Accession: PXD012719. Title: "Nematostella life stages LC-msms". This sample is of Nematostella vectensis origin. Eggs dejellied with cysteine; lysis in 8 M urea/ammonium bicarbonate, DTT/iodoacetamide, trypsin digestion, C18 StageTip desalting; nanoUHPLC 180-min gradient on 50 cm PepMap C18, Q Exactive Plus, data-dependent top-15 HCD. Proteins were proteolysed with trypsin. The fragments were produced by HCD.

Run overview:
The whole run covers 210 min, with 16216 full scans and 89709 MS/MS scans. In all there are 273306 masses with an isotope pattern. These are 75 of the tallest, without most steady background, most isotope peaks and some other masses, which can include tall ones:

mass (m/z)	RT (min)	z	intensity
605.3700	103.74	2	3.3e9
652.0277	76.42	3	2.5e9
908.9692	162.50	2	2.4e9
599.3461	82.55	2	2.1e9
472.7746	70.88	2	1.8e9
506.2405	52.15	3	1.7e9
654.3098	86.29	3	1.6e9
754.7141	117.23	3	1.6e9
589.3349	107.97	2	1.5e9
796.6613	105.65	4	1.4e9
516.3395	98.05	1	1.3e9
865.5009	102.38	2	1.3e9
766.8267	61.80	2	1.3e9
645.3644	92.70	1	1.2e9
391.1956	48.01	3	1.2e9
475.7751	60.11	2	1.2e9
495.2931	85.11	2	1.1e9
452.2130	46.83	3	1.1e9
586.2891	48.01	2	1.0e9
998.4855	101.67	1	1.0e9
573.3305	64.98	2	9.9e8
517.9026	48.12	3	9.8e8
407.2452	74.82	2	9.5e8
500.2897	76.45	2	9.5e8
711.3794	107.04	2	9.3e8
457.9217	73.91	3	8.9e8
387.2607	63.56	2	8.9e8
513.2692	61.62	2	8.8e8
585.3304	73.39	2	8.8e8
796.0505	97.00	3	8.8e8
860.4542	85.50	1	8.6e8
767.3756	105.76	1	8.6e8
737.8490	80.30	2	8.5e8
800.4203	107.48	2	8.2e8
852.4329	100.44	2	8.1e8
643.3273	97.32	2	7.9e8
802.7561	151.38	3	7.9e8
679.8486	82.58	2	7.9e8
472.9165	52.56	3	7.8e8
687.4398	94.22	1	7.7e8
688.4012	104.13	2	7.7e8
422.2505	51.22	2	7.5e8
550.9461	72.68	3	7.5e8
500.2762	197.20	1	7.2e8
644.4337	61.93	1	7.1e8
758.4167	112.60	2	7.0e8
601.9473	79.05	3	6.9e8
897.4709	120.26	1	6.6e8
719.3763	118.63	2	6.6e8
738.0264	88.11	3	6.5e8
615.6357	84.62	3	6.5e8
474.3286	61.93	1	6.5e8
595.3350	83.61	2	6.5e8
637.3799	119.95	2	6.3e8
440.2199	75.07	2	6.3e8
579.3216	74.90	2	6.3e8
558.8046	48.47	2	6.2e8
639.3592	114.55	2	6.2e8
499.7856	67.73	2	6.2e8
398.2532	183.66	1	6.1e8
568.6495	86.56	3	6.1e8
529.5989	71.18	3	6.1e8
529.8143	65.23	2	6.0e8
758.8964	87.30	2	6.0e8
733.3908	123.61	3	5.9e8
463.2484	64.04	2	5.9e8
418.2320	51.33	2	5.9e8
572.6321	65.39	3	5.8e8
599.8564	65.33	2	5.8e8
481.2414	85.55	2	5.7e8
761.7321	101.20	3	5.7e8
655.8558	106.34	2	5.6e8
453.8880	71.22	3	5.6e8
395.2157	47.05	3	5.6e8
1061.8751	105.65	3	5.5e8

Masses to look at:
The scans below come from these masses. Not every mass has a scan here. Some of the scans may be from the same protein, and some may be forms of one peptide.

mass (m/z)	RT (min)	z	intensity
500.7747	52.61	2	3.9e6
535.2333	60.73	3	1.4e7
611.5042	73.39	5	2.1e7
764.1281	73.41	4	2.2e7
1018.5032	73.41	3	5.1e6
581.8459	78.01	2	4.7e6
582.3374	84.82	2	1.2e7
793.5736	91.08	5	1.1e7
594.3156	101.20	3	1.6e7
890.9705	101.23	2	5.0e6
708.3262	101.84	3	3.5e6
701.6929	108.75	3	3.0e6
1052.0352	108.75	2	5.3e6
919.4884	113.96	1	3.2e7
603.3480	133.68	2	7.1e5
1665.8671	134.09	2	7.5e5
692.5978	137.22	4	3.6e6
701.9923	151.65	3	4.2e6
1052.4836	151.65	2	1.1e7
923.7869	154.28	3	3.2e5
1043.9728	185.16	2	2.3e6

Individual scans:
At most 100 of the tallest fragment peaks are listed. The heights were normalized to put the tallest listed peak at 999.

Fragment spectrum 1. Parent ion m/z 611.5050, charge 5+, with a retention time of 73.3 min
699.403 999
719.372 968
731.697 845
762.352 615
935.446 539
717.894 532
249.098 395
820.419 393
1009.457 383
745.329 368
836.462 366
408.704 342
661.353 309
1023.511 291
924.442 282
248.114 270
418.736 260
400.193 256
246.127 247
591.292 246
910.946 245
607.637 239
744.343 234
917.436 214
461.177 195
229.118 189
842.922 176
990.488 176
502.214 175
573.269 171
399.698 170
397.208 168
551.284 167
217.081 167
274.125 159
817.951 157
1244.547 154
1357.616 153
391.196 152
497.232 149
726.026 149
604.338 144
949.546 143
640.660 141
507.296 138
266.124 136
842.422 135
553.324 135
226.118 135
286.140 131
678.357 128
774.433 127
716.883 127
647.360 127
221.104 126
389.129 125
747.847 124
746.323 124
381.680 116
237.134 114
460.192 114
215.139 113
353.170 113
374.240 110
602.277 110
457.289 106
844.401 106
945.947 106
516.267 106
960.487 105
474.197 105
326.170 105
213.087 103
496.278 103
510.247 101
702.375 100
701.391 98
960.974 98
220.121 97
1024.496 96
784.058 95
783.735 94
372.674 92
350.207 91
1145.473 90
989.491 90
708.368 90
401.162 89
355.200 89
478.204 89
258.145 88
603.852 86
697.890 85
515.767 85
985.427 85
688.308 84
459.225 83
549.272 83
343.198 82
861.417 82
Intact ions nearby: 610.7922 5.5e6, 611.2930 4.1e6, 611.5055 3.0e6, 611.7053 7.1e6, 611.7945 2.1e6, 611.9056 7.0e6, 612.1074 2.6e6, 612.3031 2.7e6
Matched peaks:
374.240	y4
699.403	y7
350.207	y7++
836.462	y8
418.736	y8++
949.546	y9
553.324	y11++
603.852	y12++
647.360	y13++
697.890	y14++
842.422	y16++
910.946	y17++
607.637	y17+++
960.487	y18++
640.660	y18+++
678.357	y19+++
731.697	y20+++
783.735	y22+++
266.124	b2
478.204	b4
591.292	b5
353.170	b6++
762.352	b7
381.680	b7++
861.417	b8
248.114	b2-H2O
249.098	b2-NH3
460.192	b4-H2O
461.177	b4-NH3
688.308	b6-NH3
744.343	b7-H2O
745.329	b7-NH3
372.674	b7-H2O++
844.401	b8-NH3
213.087	internal-PD
229.118	internal-DL
237.134	internal-VH
258.145	internal-TGV
326.170	internal-PDL
397.208	internal-PVEA
496.278	internal-PVEAV
497.232	internal-PDLNG
510.247	internal-C[+57.0215]IVH
842.922	y16++ iso1
Best match: QHPDLNGVC[+57.0215]IVHC[+57.0215]ETSTGVIHPVEAVGK, confident
Protein: Alanine--glyoxylate aminotransferase (NEMVEDRAFT_v1g170730, A7SHM7)

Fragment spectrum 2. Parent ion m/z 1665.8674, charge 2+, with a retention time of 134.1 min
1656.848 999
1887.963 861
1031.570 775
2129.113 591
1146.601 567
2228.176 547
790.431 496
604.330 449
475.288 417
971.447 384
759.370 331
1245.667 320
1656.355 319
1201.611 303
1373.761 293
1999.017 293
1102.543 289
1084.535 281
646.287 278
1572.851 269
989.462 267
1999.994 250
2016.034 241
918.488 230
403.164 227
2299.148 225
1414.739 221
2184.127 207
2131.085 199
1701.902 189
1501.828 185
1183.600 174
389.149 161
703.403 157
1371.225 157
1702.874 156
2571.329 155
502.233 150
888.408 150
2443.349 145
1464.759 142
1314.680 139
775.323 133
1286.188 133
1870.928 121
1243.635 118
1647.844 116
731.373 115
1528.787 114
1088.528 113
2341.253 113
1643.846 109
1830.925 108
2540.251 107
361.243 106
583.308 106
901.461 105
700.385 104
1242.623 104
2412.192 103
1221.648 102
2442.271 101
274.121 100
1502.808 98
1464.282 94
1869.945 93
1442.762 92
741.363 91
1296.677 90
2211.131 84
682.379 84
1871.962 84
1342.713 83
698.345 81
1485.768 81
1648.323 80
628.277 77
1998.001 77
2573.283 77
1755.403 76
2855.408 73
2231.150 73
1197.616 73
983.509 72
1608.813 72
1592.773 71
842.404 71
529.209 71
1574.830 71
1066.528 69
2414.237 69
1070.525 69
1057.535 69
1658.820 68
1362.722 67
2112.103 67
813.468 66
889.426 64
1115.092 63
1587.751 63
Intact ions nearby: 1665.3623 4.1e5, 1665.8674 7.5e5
Matched peaks:
361.243	y3
475.288	y4
604.330	y5
703.403	y6
790.431	y7
918.488	y8
1031.570	y9
1146.601	y10
1245.667	y11
1373.761	y12
1501.828	y13
1572.851	y14
1701.902	y15
1830.925	y16
1887.963	y17
2016.034	y18
2129.113	y19
2228.176	y20
2341.253	y21
2442.271	y22
1221.648	y22++
2571.329	y23
1286.188	y23++
1342.713	y24++
1371.225	y25++
1414.739	y26++
1464.282	y27++
1528.787	y28++
1608.813	y29++
274.121	b2
403.164	b3
502.233	b4
646.287	b6
759.370	b7
888.408	b8
989.462	b9
1102.543	b10
1201.611	b11
1314.680	b12
1442.762	b13
2184.127	b20
2299.148	b21
2540.251	b23
2855.408	b26
901.461	y8-NH3
1869.945	y17-H2O
1870.928	y17-NH3
1998.001	y18-H2O
1999.017	y18-NH3
2112.103	y19-NH3
2211.131	y20-NH3
1362.722	y25-NH3++
628.277	b6-H2O
741.363	b7-H2O
971.447	b9-H2O
1084.535	b10-H2O
1183.600	b11-H2O
1296.677	b12-H2O
1197.616	b22-H2O++
731.373	a7
1656.355	parent-H2O++
1656.848	parent-NH3++
389.149	internal-C[+57.0215]EV
Best match: IC[+57.0215]EVSGIETIVLQGEEAQKVDLQSVENTLK via the M+1 peak, confident
Protein: Alanine--glyoxylate aminotransferase (NEMVEDRAFT_v1g170730, A7SHM7)

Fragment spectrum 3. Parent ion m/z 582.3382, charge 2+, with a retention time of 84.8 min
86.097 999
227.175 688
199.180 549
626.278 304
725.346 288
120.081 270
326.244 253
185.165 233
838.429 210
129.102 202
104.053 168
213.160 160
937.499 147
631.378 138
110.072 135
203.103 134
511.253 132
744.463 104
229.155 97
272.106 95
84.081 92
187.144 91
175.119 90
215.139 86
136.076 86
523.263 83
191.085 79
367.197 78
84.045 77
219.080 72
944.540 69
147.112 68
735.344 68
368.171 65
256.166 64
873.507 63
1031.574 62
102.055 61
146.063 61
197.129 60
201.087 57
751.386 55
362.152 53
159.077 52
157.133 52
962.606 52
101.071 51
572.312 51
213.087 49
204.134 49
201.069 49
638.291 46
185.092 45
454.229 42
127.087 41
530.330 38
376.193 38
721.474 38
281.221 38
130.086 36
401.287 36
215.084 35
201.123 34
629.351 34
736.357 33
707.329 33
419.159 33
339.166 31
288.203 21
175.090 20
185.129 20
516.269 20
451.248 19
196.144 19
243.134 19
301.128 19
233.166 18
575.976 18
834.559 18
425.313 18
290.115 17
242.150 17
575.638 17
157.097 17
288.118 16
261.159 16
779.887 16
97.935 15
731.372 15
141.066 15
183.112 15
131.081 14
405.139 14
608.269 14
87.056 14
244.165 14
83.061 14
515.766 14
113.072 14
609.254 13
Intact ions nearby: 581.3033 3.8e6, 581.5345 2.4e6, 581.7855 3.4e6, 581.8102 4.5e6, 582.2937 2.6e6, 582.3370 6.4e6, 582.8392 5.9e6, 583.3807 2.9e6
Matched peaks:
147.112	y1
204.134	y2
367.197	y3
454.229	y4
511.253	y5
626.278	y6
725.346	y7
838.429	y8
937.499	y9
227.175	b2
326.244	b3
129.102	y1-H2O
130.086	y1-NH3
608.269	y6-H2O
609.254	y6-NH3
707.329	y7-H2O
199.180	a2
185.165	internal-LV-CO
213.160	internal-LV
425.313	internal-LVIV
84.081	imm K-NH3
86.097	imm L/I
136.076	imm Y
Best match: LLVIVN[+0.9840]GSYGK, confident
Protein: Alanine--glyoxylate aminotransferase (NEMVEDRAFT_v1g170730, A7SHM7)

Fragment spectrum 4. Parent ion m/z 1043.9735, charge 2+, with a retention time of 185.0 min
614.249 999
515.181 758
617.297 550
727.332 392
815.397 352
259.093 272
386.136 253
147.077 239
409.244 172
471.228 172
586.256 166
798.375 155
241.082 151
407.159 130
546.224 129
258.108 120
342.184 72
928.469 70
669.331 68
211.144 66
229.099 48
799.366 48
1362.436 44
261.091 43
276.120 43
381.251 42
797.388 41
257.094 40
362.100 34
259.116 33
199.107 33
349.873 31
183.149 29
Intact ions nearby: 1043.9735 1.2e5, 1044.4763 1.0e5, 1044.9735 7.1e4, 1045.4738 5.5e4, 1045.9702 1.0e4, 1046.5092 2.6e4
Matched peaks:
147.077	y1
276.120	y2
407.159	y3
617.297	y5
815.397	y7
257.094	b2
386.136	b3
515.181	b4
614.249	b5
727.332	b6
798.375	b7
258.108	y2-H2O
259.093	y2-NH3
797.388	y7-H2O
229.099	a2
586.256	a5
183.149	internal-IP-CO
199.107	internal-PT
211.144	internal-IP
261.091	internal-ME
342.184	internal-PIM
362.100	internal-DMD
409.244	internal-IPTP
471.228	internal-PIME
669.331	internal-PTPIME
Best match: C[+39.9949]IEEVLADMDIPTPIMEQ, likely
Protein: Alanine--glyoxylate aminotransferase (NEMVEDRAFT_v1g170730, A7SHM7), if the peptide is right

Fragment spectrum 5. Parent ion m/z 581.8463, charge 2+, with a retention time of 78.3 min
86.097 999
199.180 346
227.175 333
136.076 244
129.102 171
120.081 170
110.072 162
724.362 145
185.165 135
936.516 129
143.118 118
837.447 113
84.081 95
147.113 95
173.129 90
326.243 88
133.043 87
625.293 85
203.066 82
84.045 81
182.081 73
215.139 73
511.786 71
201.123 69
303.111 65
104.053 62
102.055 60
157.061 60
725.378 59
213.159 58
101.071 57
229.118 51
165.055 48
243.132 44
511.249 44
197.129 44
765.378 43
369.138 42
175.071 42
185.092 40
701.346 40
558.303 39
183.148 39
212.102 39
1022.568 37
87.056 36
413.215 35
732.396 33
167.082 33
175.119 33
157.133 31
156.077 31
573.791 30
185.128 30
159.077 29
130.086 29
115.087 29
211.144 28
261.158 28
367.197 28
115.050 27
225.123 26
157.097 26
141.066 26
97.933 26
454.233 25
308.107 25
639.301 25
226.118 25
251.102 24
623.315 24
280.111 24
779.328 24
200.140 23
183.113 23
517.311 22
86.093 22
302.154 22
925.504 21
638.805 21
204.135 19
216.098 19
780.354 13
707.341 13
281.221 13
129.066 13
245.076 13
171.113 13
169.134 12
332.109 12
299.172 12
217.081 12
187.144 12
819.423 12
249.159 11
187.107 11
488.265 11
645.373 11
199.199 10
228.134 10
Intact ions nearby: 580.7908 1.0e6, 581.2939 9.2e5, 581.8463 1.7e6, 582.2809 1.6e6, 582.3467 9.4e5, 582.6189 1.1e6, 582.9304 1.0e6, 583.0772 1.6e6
Relative to scan 3, the neutral mass is about 0.98 Da lighter. Recurring here: that scan's b2, b3, y1, y2, y3, y4 and y5. Moved by the same mass: scan 3's y6 to 625.293, y7 to 724.362, y8 to 837.447, y9 to 936.516.
Matched peaks:
147.113	y1
204.135	y2
367.197	y3
454.233	y4
511.249	y5
625.293	y6
724.362	y7
837.447	y8
936.516	y9
227.175	b2
326.243	b3
129.102	y1-H2O
130.086	y1-NH3
187.107	y2-NH3
707.341	y7-NH3
199.180	a2
185.165	internal-LV-CO
213.159	internal-LV
251.102	internal-SY
84.081	imm K-NH3
86.097	imm L/I
87.056	imm N
136.076	imm Y
Best match: LLVIVNGSYGK, confident
Protein: Alanine--glyoxylate aminotransferase (NEMVEDRAFT_v1g170730, A7SHM7)

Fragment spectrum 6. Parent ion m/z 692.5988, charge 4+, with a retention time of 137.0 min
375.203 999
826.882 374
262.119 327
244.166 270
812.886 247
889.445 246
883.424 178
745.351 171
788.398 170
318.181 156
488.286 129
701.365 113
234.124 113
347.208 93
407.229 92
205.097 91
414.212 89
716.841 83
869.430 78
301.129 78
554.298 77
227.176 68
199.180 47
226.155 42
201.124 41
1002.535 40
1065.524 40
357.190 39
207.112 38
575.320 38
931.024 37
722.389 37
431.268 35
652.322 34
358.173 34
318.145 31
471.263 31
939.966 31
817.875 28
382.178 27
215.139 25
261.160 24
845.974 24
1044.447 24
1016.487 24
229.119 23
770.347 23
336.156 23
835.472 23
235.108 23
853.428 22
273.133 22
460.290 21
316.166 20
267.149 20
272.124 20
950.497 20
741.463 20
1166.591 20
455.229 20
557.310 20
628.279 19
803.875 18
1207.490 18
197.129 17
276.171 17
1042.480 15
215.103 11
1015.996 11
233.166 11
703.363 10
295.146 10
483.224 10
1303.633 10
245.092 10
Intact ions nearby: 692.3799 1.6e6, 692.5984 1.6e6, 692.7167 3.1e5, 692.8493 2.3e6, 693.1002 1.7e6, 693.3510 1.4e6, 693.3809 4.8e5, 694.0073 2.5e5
Matched peaks:
244.166	y2
407.229	y3
554.298	y4
701.365	y5
788.398	y6
889.445	y7
1002.535	y8
318.181	b3
575.320	b5
722.389	b6
835.472	b7
950.497	b8
1065.524	b9
1303.633	b11
652.322	b11++
716.841	b12++
745.351	b13++
826.882	b14++
883.424	b15++
939.966	b16++
226.155	y2-H2O
557.310	b5-H2O
817.875	b14-H2O++
197.129	internal-IT-H2O
199.180	internal-II-CO
201.124	internal-LD-CO
205.097	internal-GF
207.112	internal-SF-CO
215.139	internal-IT
227.176	internal-II
229.119	internal-LD
233.166	internal-FL-CO
235.108	internal-SF
261.160	internal-FL
267.149	internal-FF-CO
276.171	internal-FK
295.146	internal-FF
318.145	internal-TSF-H2O
336.156	internal-TSF
382.178	internal-SFF
483.224	internal-TSFF
Best match: LGFKEFLDDTHEGYIITSFFYPK, confident
Protein: Alanine--glyoxylate aminotransferase (NEMVEDRAFT_v1g170730, A7SHM7)

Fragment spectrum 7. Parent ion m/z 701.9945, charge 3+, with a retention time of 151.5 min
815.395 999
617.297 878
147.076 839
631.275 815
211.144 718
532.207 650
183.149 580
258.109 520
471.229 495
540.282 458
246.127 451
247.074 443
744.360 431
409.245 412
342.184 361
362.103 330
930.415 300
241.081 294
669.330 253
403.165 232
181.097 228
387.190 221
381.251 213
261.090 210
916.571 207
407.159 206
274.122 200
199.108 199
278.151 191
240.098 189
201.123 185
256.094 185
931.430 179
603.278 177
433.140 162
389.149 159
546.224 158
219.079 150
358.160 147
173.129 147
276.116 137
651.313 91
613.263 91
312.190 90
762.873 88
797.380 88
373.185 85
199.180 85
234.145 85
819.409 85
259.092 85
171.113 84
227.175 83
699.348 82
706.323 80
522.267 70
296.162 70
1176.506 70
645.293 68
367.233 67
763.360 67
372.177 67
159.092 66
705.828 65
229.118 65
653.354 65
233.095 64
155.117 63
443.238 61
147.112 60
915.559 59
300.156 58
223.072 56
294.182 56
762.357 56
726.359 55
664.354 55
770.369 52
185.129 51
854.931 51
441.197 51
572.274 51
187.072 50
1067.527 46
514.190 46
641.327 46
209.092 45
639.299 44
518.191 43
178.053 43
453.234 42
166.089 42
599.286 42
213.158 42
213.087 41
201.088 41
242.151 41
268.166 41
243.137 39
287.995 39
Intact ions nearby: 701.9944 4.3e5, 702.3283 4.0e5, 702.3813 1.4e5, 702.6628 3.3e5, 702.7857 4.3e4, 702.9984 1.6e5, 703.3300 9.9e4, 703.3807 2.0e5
Matched peaks:
147.076	y1
276.116	y2
407.159	y3
617.297	y5
274.122	b2
403.165	b3
532.207	b4
631.275	b5
744.360	b6
815.395	b7
930.415	b8
258.109	y2-H2O
259.092	y2-NH3
389.149	y3-H2O
599.286	y5-H2O
613.263	b5-H2O
797.380	b7-H2O
246.127	a2
603.278	a5
171.113	internal-PT-CO
181.097	internal-PT-H2O
183.149	internal-IP-CO
185.129	internal-LA
187.072	internal-AD
199.108	internal-PT
201.123	internal-EV-CO
211.144	internal-IP
213.158	internal-VL
219.079	internal-DM-CO
229.118	internal-EV
233.095	internal-ME-CO
247.074	internal-DM
261.090	internal-ME
278.151	internal-PTP-H2O
294.182	internal-IPT-H2O
296.162	internal-PTP
300.156	internal-LAD
312.190	internal-IPT
342.184	internal-PIM
358.160	internal-EEV
362.103	internal-DMD
372.177	internal-IEE
409.245	internal-IPTP
433.140	internal-ADMD
471.229	internal-PIME
540.282	internal-PTPIM
669.330	internal-PTPIME
Best match: C[+57.0215]IEEVLADMDIPTPIMEQ, confident
Protein: Alanine--glyoxylate aminotransferase (NEMVEDRAFT_v1g170730, A7SHM7)

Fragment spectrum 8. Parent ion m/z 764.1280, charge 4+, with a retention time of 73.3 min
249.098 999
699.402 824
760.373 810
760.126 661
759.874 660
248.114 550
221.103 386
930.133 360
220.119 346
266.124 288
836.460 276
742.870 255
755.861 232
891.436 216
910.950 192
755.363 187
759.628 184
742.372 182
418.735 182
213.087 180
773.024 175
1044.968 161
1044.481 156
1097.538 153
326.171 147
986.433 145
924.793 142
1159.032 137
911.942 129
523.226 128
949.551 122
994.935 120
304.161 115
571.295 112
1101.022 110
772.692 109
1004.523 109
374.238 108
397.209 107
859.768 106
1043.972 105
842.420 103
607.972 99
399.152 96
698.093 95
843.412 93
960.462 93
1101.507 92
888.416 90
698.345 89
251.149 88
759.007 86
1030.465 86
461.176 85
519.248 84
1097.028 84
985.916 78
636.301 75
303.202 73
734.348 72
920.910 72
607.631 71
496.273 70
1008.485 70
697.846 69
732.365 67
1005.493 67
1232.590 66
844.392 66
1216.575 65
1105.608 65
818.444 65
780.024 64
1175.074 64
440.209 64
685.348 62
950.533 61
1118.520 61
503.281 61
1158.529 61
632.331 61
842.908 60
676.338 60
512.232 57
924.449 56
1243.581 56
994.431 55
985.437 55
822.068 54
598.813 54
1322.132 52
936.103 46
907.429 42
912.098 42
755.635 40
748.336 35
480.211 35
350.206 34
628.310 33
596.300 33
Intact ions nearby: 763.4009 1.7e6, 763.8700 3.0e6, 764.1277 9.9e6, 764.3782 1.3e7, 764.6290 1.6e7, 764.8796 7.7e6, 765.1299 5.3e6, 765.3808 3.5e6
Same neutral mass as scan 1, at another charge and at about the same time. Shared peaks include scan 1's y7, y7++, y8, y8++, y9, y16++, y17++ and y17+++.
Matched peaks:
303.202	y3
374.238	y4
503.281	y5
699.402	y7
350.206	y7++
836.460	y8
418.735	y8++
949.551	y9
842.420	y16++
910.950	y17++
607.631	y17+++
1097.028	y20++
1175.074	y22++
930.133	y26+++
697.846	y26++++
266.124	b2
818.444	y8-H2O
248.114	b2-H2O
249.098	b2-NH3
461.176	b4-NH3
843.412	b8-H2O
844.392	b8-NH3
1216.575	b11-NH3
994.431	b18-H2O++
994.935	b18-NH3++
1043.972	b19-H2O++
759.628	parent-H2O++++
759.874	parent-NH3++++
213.087	internal-PD
251.149	internal-IH
326.171	internal-PDL
397.209	internal-PVEA
496.273	internal-PVEAV
596.300	internal-PDLNGV
698.093	y26++++ iso1
698.345	y26++++ iso2
760.126	parent-NH3++++ iso1
760.373	parent-NH3++++ iso2
1044.481	b19-H2O++ iso1
1097.538	y20++ iso1
Best match: QHPDLNGVC[+57.0215]IVHC[+57.0215]ETSTGVIHPVEAVGK, probable
Protein: Alanine--glyoxylate aminotransferase (NEMVEDRAFT_v1g170730, A7SHM7)

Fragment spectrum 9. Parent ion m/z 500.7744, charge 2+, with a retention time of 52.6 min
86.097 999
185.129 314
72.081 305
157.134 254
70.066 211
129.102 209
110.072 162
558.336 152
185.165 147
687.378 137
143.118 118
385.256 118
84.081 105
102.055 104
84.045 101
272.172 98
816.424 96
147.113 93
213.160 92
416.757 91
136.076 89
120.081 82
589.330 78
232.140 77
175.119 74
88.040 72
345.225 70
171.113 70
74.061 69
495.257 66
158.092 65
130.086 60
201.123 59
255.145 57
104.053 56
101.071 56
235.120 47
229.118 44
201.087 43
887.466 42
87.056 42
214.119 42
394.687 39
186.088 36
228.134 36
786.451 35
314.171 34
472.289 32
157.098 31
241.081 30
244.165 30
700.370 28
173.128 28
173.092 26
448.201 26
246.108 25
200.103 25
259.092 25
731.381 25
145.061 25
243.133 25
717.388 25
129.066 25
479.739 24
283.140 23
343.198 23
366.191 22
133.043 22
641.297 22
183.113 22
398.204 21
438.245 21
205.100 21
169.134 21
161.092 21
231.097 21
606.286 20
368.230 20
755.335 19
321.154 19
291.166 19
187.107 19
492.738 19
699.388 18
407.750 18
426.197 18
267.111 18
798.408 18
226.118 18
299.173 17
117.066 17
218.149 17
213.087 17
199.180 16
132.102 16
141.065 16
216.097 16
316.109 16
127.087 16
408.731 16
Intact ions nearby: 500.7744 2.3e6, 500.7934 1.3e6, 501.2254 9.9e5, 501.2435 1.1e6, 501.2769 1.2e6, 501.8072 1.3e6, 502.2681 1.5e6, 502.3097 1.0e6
Matched peaks:
175.119	y1
232.140	y2
345.225	y3
558.336	y6
687.378	y7
816.424	y8
887.466	y9
185.129	b2
314.171	b3
158.092	y1-NH3
798.408	y8-H2O
157.134	a2
129.102	internal-GV-CO
143.118	internal-IG-CO
157.098	internal-GV
171.113	internal-IG
173.092	internal-AE-CO
185.165	internal-VI-CO
201.087	internal-AE
213.160	internal-VI
214.119	internal-GGV
231.097	internal-EE-CO
241.081	internal-EE-H2O
259.092	internal-EE
72.081	imm V
84.045	imm E-H2O
86.097	imm L/I
102.055	imm E
Best match: LAEEGGVIGR, confident
Protein: Alanine--glyoxylate aminotransferase (NEMVEDRAFT_v1g170730, A7SHM7)

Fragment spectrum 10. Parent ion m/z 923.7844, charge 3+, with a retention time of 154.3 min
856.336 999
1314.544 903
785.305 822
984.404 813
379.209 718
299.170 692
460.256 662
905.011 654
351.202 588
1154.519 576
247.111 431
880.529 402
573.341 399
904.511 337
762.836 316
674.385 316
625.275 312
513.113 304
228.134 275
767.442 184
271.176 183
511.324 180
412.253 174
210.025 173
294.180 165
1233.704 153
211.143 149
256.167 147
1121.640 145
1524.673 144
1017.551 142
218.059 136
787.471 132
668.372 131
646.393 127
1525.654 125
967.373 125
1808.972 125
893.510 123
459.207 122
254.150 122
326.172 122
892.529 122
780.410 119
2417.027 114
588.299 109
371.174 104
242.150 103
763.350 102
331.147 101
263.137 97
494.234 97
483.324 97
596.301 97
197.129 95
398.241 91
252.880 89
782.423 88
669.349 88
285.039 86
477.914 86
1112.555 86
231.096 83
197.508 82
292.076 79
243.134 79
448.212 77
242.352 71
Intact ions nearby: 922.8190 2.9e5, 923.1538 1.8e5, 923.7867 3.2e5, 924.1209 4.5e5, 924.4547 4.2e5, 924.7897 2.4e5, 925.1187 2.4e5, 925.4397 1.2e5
Matched peaks:
379.209	y3
494.234	y4
625.275	y5
785.305	y6
856.336	y7
984.404	y8
1154.519	y10
1314.544	y11
1524.673	y13
762.836	y13++
228.134	b3
299.170	b4
412.253	b5
511.324	b6
674.385	b7
787.471	b8
1017.551	b10
967.373	y8-NH3
271.176	a4
646.393	a7
211.143	internal-PI
218.059	internal-C[+57.0215]G
231.096	internal-TE
242.150	internal-LQ
243.134	internal-EI
263.137	internal-VY
292.076	internal-C[+57.0215]M
326.172	internal-IDP
371.174	internal-PIC[+57.0215]
459.207	internal-TEID
Best match: GLGAIVYITEIDPIC[+57.0215]GLQAC[+57.0215]MDGFR, confident
Protein: Adenosylhomocysteinase (NEMVEDRAFT_v1g192745, A7SRK8)

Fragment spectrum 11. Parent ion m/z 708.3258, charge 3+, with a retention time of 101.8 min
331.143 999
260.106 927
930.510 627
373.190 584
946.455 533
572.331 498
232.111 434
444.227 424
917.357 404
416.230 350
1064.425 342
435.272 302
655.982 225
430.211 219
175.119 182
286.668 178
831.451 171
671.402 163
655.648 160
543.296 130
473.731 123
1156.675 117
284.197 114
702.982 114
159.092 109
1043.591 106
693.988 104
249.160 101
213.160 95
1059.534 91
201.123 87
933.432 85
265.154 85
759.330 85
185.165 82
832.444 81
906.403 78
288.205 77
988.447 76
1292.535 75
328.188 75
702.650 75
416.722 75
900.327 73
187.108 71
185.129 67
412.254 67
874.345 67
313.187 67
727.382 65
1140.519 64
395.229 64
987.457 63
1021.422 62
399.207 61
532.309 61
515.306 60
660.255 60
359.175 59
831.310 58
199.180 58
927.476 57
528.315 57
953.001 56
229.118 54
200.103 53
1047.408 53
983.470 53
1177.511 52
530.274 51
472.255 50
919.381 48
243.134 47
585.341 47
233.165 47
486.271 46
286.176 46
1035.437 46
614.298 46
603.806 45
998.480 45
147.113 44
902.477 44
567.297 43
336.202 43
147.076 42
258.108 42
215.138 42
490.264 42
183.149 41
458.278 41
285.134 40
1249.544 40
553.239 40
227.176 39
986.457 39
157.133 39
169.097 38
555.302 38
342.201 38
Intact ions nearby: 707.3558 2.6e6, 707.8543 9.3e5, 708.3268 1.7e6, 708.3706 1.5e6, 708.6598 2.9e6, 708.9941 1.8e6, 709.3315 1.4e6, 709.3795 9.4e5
Matched peaks:
175.119	y1
288.205	y2
435.272	y3
572.331	y4
286.668	y4++
671.402	y5
336.202	y5++
946.455	y7
473.731	y7++
1059.534	y8
530.274	y8++
603.806	y9++
933.432	y15++
655.648	y16+++
258.108	b2
917.357	b8
1064.425	b9
1177.511	b10
1292.535	b11
555.302	y4-NH3
900.327	b8-NH3
1047.408	b9-NH3
702.650	parent-NH3+++
655.982	y16+++ iso1
702.982	parent-NH3+++ iso1
Best match: [+43.0058]-DVGSRDEDFIDC[+57.0215]VHFIR, likely
Protein: Alanine--glyoxylate aminotransferase (NEMVEDRAFT_v1g170730, A7SHM7), if the peptide is right

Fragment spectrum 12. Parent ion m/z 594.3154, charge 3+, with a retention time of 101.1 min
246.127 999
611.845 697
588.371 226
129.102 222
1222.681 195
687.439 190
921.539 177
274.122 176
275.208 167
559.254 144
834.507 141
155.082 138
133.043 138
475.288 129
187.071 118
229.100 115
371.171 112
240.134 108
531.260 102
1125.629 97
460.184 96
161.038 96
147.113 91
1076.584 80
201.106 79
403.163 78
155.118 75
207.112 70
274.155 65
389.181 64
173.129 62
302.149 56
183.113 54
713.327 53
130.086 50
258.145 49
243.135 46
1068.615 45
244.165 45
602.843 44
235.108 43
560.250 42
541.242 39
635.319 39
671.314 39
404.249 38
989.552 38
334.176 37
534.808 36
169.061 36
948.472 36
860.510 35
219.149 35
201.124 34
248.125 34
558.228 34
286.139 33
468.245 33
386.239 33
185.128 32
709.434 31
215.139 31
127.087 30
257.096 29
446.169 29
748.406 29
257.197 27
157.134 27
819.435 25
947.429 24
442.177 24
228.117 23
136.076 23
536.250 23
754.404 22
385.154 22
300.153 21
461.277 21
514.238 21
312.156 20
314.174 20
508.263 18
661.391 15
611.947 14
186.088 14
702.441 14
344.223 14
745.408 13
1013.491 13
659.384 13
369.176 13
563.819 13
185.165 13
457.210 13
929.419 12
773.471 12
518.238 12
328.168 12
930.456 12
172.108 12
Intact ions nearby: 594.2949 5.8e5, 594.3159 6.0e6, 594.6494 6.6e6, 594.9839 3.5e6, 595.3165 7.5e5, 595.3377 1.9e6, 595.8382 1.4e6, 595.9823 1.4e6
Matched peaks:
147.113	y1
275.208	y2
404.249	y3
475.288	y4
588.371	y5
687.439	y6
344.223	y6++
834.507	y7
921.539	y8
461.277	y8++
1068.615	y9
534.808	y9++
1125.629	y10
1222.681	y11
611.845	y11++
754.404	y14++
274.122	b2
403.163	b3
460.184	b4
559.254	b5
713.327	b7
947.429	b9
129.102	y1-H2O
130.086	y1-NH3
257.197	y2-H2O
386.239	y3-H2O
602.843	y11-H2O++
745.408	y14-H2O++
385.154	b3-H2O
442.177	b4-H2O
541.242	b5-H2O
929.419	b9-H2O
133.043	a1
246.127	a2
531.260	a5
127.087	internal-PG-CO
155.082	internal-PG
157.134	internal-LA-CO
169.061	internal-EG-H2O
185.128	internal-LA
187.071	internal-EG
207.112	internal-FS-CO
215.139	internal-IE-CO
235.108	internal-FS
240.134	internal-EK-H2O
243.135	internal-IE
258.145	internal-EK
286.139	internal-EGV
300.153	internal-IEG
302.149	internal-PGF
334.176	internal-SFV
389.181	internal-PGFS
536.250	internal-PGFSF
635.319	internal-PGFSFV
Best match: C[+57.0215]IEGVPGFSFVLAEKK, confident
Protein: Alanine--glyoxylate aminotransferase (NEMVEDRAFT_v1g170730, A7SHM7)

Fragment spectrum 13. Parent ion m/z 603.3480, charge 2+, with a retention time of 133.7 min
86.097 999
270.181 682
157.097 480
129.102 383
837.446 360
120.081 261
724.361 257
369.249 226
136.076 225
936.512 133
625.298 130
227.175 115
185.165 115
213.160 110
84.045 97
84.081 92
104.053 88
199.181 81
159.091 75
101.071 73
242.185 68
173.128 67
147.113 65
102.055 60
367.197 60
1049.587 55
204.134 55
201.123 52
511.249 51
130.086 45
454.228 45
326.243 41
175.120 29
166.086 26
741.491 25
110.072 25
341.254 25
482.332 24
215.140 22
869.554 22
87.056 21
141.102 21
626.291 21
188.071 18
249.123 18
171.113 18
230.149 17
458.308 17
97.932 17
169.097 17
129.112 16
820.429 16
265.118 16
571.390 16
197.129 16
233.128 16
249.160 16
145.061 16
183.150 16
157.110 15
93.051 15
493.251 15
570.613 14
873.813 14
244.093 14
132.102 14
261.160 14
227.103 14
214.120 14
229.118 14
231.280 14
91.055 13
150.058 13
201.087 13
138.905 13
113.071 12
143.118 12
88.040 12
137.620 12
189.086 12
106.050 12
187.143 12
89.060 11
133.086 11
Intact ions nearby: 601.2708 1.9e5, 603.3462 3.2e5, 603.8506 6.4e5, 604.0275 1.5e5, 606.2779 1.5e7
Compared with scan 5, the neutral mass is about 43.00 Da heavier. Shared peaks include that scan's y2, y3, y4, y5, y6, y7, y8 and y9. Shifted by that mass: scan 5's b2 to 270.181, b3 to 369.249.
Matched peaks:
147.113	y1
204.134	y2
367.197	y3
454.228	y4
511.249	y5
625.298	y6
724.361	y7
837.446	y8
936.512	y9
1049.587	y10
157.097	b1
270.181	b2
369.249	b3
482.332	b4
130.086	y1-NH3
129.102	a1
242.185	a2
341.254	a3
145.061	internal-GS
185.165	internal-LV-CO
213.160	internal-LV
214.120	internal-VN
326.243	internal-LVI
84.081	imm K-NH3
86.097	imm L/I
87.056	imm N
136.076	imm Y
Best match: [+43.0058]-LLVIVNGSYGK, probable
Protein: Alanine--glyoxylate aminotransferase (NEMVEDRAFT_v1g170730, A7SHM7)

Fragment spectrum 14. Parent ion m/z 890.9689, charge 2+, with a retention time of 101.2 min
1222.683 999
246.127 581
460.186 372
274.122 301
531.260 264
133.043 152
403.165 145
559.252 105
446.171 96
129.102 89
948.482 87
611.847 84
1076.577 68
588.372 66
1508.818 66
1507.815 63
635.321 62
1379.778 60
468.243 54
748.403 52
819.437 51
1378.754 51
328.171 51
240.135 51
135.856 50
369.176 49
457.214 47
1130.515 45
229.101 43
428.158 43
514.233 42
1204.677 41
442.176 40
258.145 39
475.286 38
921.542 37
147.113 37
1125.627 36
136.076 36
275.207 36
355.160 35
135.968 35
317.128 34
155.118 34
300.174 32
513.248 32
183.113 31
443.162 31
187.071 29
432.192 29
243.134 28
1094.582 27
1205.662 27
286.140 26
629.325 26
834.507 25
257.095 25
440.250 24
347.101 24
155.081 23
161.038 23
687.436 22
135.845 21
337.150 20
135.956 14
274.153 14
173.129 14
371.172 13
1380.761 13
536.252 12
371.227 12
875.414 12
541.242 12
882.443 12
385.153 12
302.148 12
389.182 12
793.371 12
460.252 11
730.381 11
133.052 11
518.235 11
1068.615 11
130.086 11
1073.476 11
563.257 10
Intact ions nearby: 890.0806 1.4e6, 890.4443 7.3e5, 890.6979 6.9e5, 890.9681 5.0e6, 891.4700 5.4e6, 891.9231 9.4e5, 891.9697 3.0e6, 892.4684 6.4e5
The same neutral mass as scan 12, in a different charge state and at about the same time. The peaks in common include that scan's y5, y6, y7, y8, y9, y10, y11 and y11++.
Matched peaks:
147.113	y1
275.207	y2
475.286	y4
588.372	y5
687.436	y6
834.507	y7
921.542	y8
1068.615	y9
1125.627	y10
1222.683	y11
611.847	y11++
1507.815	y14
274.122	b2
403.165	b3
460.186	b4
559.252	b5
129.102	y1-H2O
130.086	y1-NH3
1204.677	y11-H2O
1205.662	y11-NH3
385.153	b3-H2O
442.176	b4-H2O
541.242	b5-H2O
133.043	a1
246.127	a2
432.192	a4
531.260	a5
155.081	internal-PG
187.071	internal-EG
240.135	internal-EK-H2O
243.134	internal-IE
258.145	internal-EK
286.140	internal-EGV
302.148	internal-PGF
389.182	internal-PGFS
536.252	internal-PGFSF
635.321	internal-PGFSFV
1508.818	y14 iso1
Best match: C[+57.0215]IEGVPGFSFVLAEKK, confident
Protein: Alanine--glyoxylate aminotransferase (NEMVEDRAFT_v1g170730, A7SHM7)

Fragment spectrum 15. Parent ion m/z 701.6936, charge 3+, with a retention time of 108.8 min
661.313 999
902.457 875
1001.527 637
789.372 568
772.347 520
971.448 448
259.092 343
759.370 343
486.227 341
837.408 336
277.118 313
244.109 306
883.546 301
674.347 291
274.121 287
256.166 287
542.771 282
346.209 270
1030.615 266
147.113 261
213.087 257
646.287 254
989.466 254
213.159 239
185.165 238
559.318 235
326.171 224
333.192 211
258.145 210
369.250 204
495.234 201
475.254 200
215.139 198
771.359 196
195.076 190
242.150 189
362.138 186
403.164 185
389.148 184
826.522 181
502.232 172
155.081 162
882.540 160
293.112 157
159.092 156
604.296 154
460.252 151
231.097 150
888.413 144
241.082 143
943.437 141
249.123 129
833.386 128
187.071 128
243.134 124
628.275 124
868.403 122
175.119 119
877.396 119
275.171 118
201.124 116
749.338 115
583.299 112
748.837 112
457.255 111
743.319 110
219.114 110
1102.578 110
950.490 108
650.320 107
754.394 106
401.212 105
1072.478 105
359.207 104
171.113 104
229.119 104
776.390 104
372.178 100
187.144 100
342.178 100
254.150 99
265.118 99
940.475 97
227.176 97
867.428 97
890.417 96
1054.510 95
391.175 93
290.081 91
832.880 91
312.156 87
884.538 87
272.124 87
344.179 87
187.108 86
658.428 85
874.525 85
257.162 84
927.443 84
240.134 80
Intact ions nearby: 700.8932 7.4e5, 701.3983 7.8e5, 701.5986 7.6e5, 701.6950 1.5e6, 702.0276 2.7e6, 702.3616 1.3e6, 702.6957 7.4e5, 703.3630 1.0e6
Matched peaks:
147.113	y1
275.171	y2
346.209	y3
475.254	y4
604.296	y5
661.313	y6
789.372	y7
902.457	y8
1001.527	y9
274.121	b2
403.164	b3
502.232	b4
646.287	b6
759.370	b7
888.413	b8
989.466	b9
257.162	y2-H2O
258.145	y2-NH3
771.359	y7-H2O
772.347	y7-NH3
628.275	b6-H2O
971.448	b9-H2O
326.171	internal-IET-H2O
344.179	internal-IET
389.148	internal-C[+57.0215]EV
Best match: IC[+57.0215]EVSGIETIVLQGEEAQK, confident
Protein: Alanine--glyoxylate aminotransferase (NEMVEDRAFT_v1g170730, A7SHM7)

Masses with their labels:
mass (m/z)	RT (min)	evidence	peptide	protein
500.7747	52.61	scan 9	LAEEGGVIGR	Alanine--glyoxylate aminotransferase (A7SHM7)
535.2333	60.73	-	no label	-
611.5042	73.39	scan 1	QHPDLNGVC[+57.0215]IVHC[+57.0215]ETSTGVIHPVEAVGK	Alanine--glyoxylate aminotransferase (A7SHM7)
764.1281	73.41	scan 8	QHPDLNGVC[+57.0215]IVHC[+57.0215]ETSTGVIHPVEAVGK	Alanine--glyoxylate aminotransferase (A7SHM7)
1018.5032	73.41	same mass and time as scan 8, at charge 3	QHPDLNGVC[+57.0215]IVHC[+57.0215]ETSTGVIHPVEAVGK	Alanine--glyoxylate aminotransferase (A7SHM7)
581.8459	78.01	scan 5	LLVIVNGSYGK	Alanine--glyoxylate aminotransferase (A7SHM7)
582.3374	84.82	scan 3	LLVIVN[+0.9840]GSYGK	Alanine--glyoxylate aminotransferase (A7SHM7)
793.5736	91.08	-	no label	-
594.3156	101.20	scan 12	C[+57.0215]IEGVPGFSFVLAEKK	Alanine--glyoxylate aminotransferase (A7SHM7)
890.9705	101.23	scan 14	C[+57.0215]IEGVPGFSFVLAEKK	Alanine--glyoxylate aminotransferase (A7SHM7)
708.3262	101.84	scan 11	[+43.0058]-DVGSRDEDFIDC[+57.0215]VHFIR (uncertain)	Alanine--glyoxylate aminotransferase (A7SHM7), if the peptide is right
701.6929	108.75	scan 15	IC[+57.0215]EVSGIETIVLQGEEAQK	Alanine--glyoxylate aminotransferase (A7SHM7)
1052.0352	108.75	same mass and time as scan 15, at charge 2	IC[+57.0215]EVSGIETIVLQGEEAQK	Alanine--glyoxylate aminotransferase (A7SHM7)
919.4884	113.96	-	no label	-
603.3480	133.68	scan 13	[+43.0058]-LLVIVNGSYGK	Alanine--glyoxylate aminotransferase (A7SHM7)
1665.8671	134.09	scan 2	IC[+57.0215]EVSGIETIVLQGEEAQKVDLQSVENTLK via the M+1 peak	Alanine--glyoxylate aminotransferase (A7SHM7)
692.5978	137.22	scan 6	LGFKEFLDDTHEGYIITSFFYPK	Alanine--glyoxylate aminotransferase (A7SHM7)
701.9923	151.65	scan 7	C[+57.0215]IEEVLADMDIPTPIMEQ	Alanine--glyoxylate aminotransferase (A7SHM7)
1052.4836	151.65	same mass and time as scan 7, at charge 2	C[+57.0215]IEEVLADMDIPTPIMEQ	Alanine--glyoxylate aminotransferase (A7SHM7)
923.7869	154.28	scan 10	GLGAIVYITEIDPIC[+57.0215]GLQAC[+57.0215]MDGFR	Adenosylhomocysteinase (A7SRK8)
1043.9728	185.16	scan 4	C[+39.9949]IEEVLADMDIPTPIMEQ (uncertain)	Alanine--glyoxylate aminotransferase (A7SHM7), if the peptide is right

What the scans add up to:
- Scans 1, 2, 3, 5, 6, 7, 8, 9, 12, 13, 14 and 15: 8 peptides of Alanine--glyoxylate aminotransferase (NEMVEDRAFT_v1g170730, A7SHM7). These scans cover residues 131-141, 146-203, 244-259, 307-316, 334-356 and 406-423 of its 423 residues. Scans 4 and 11 may belong here too.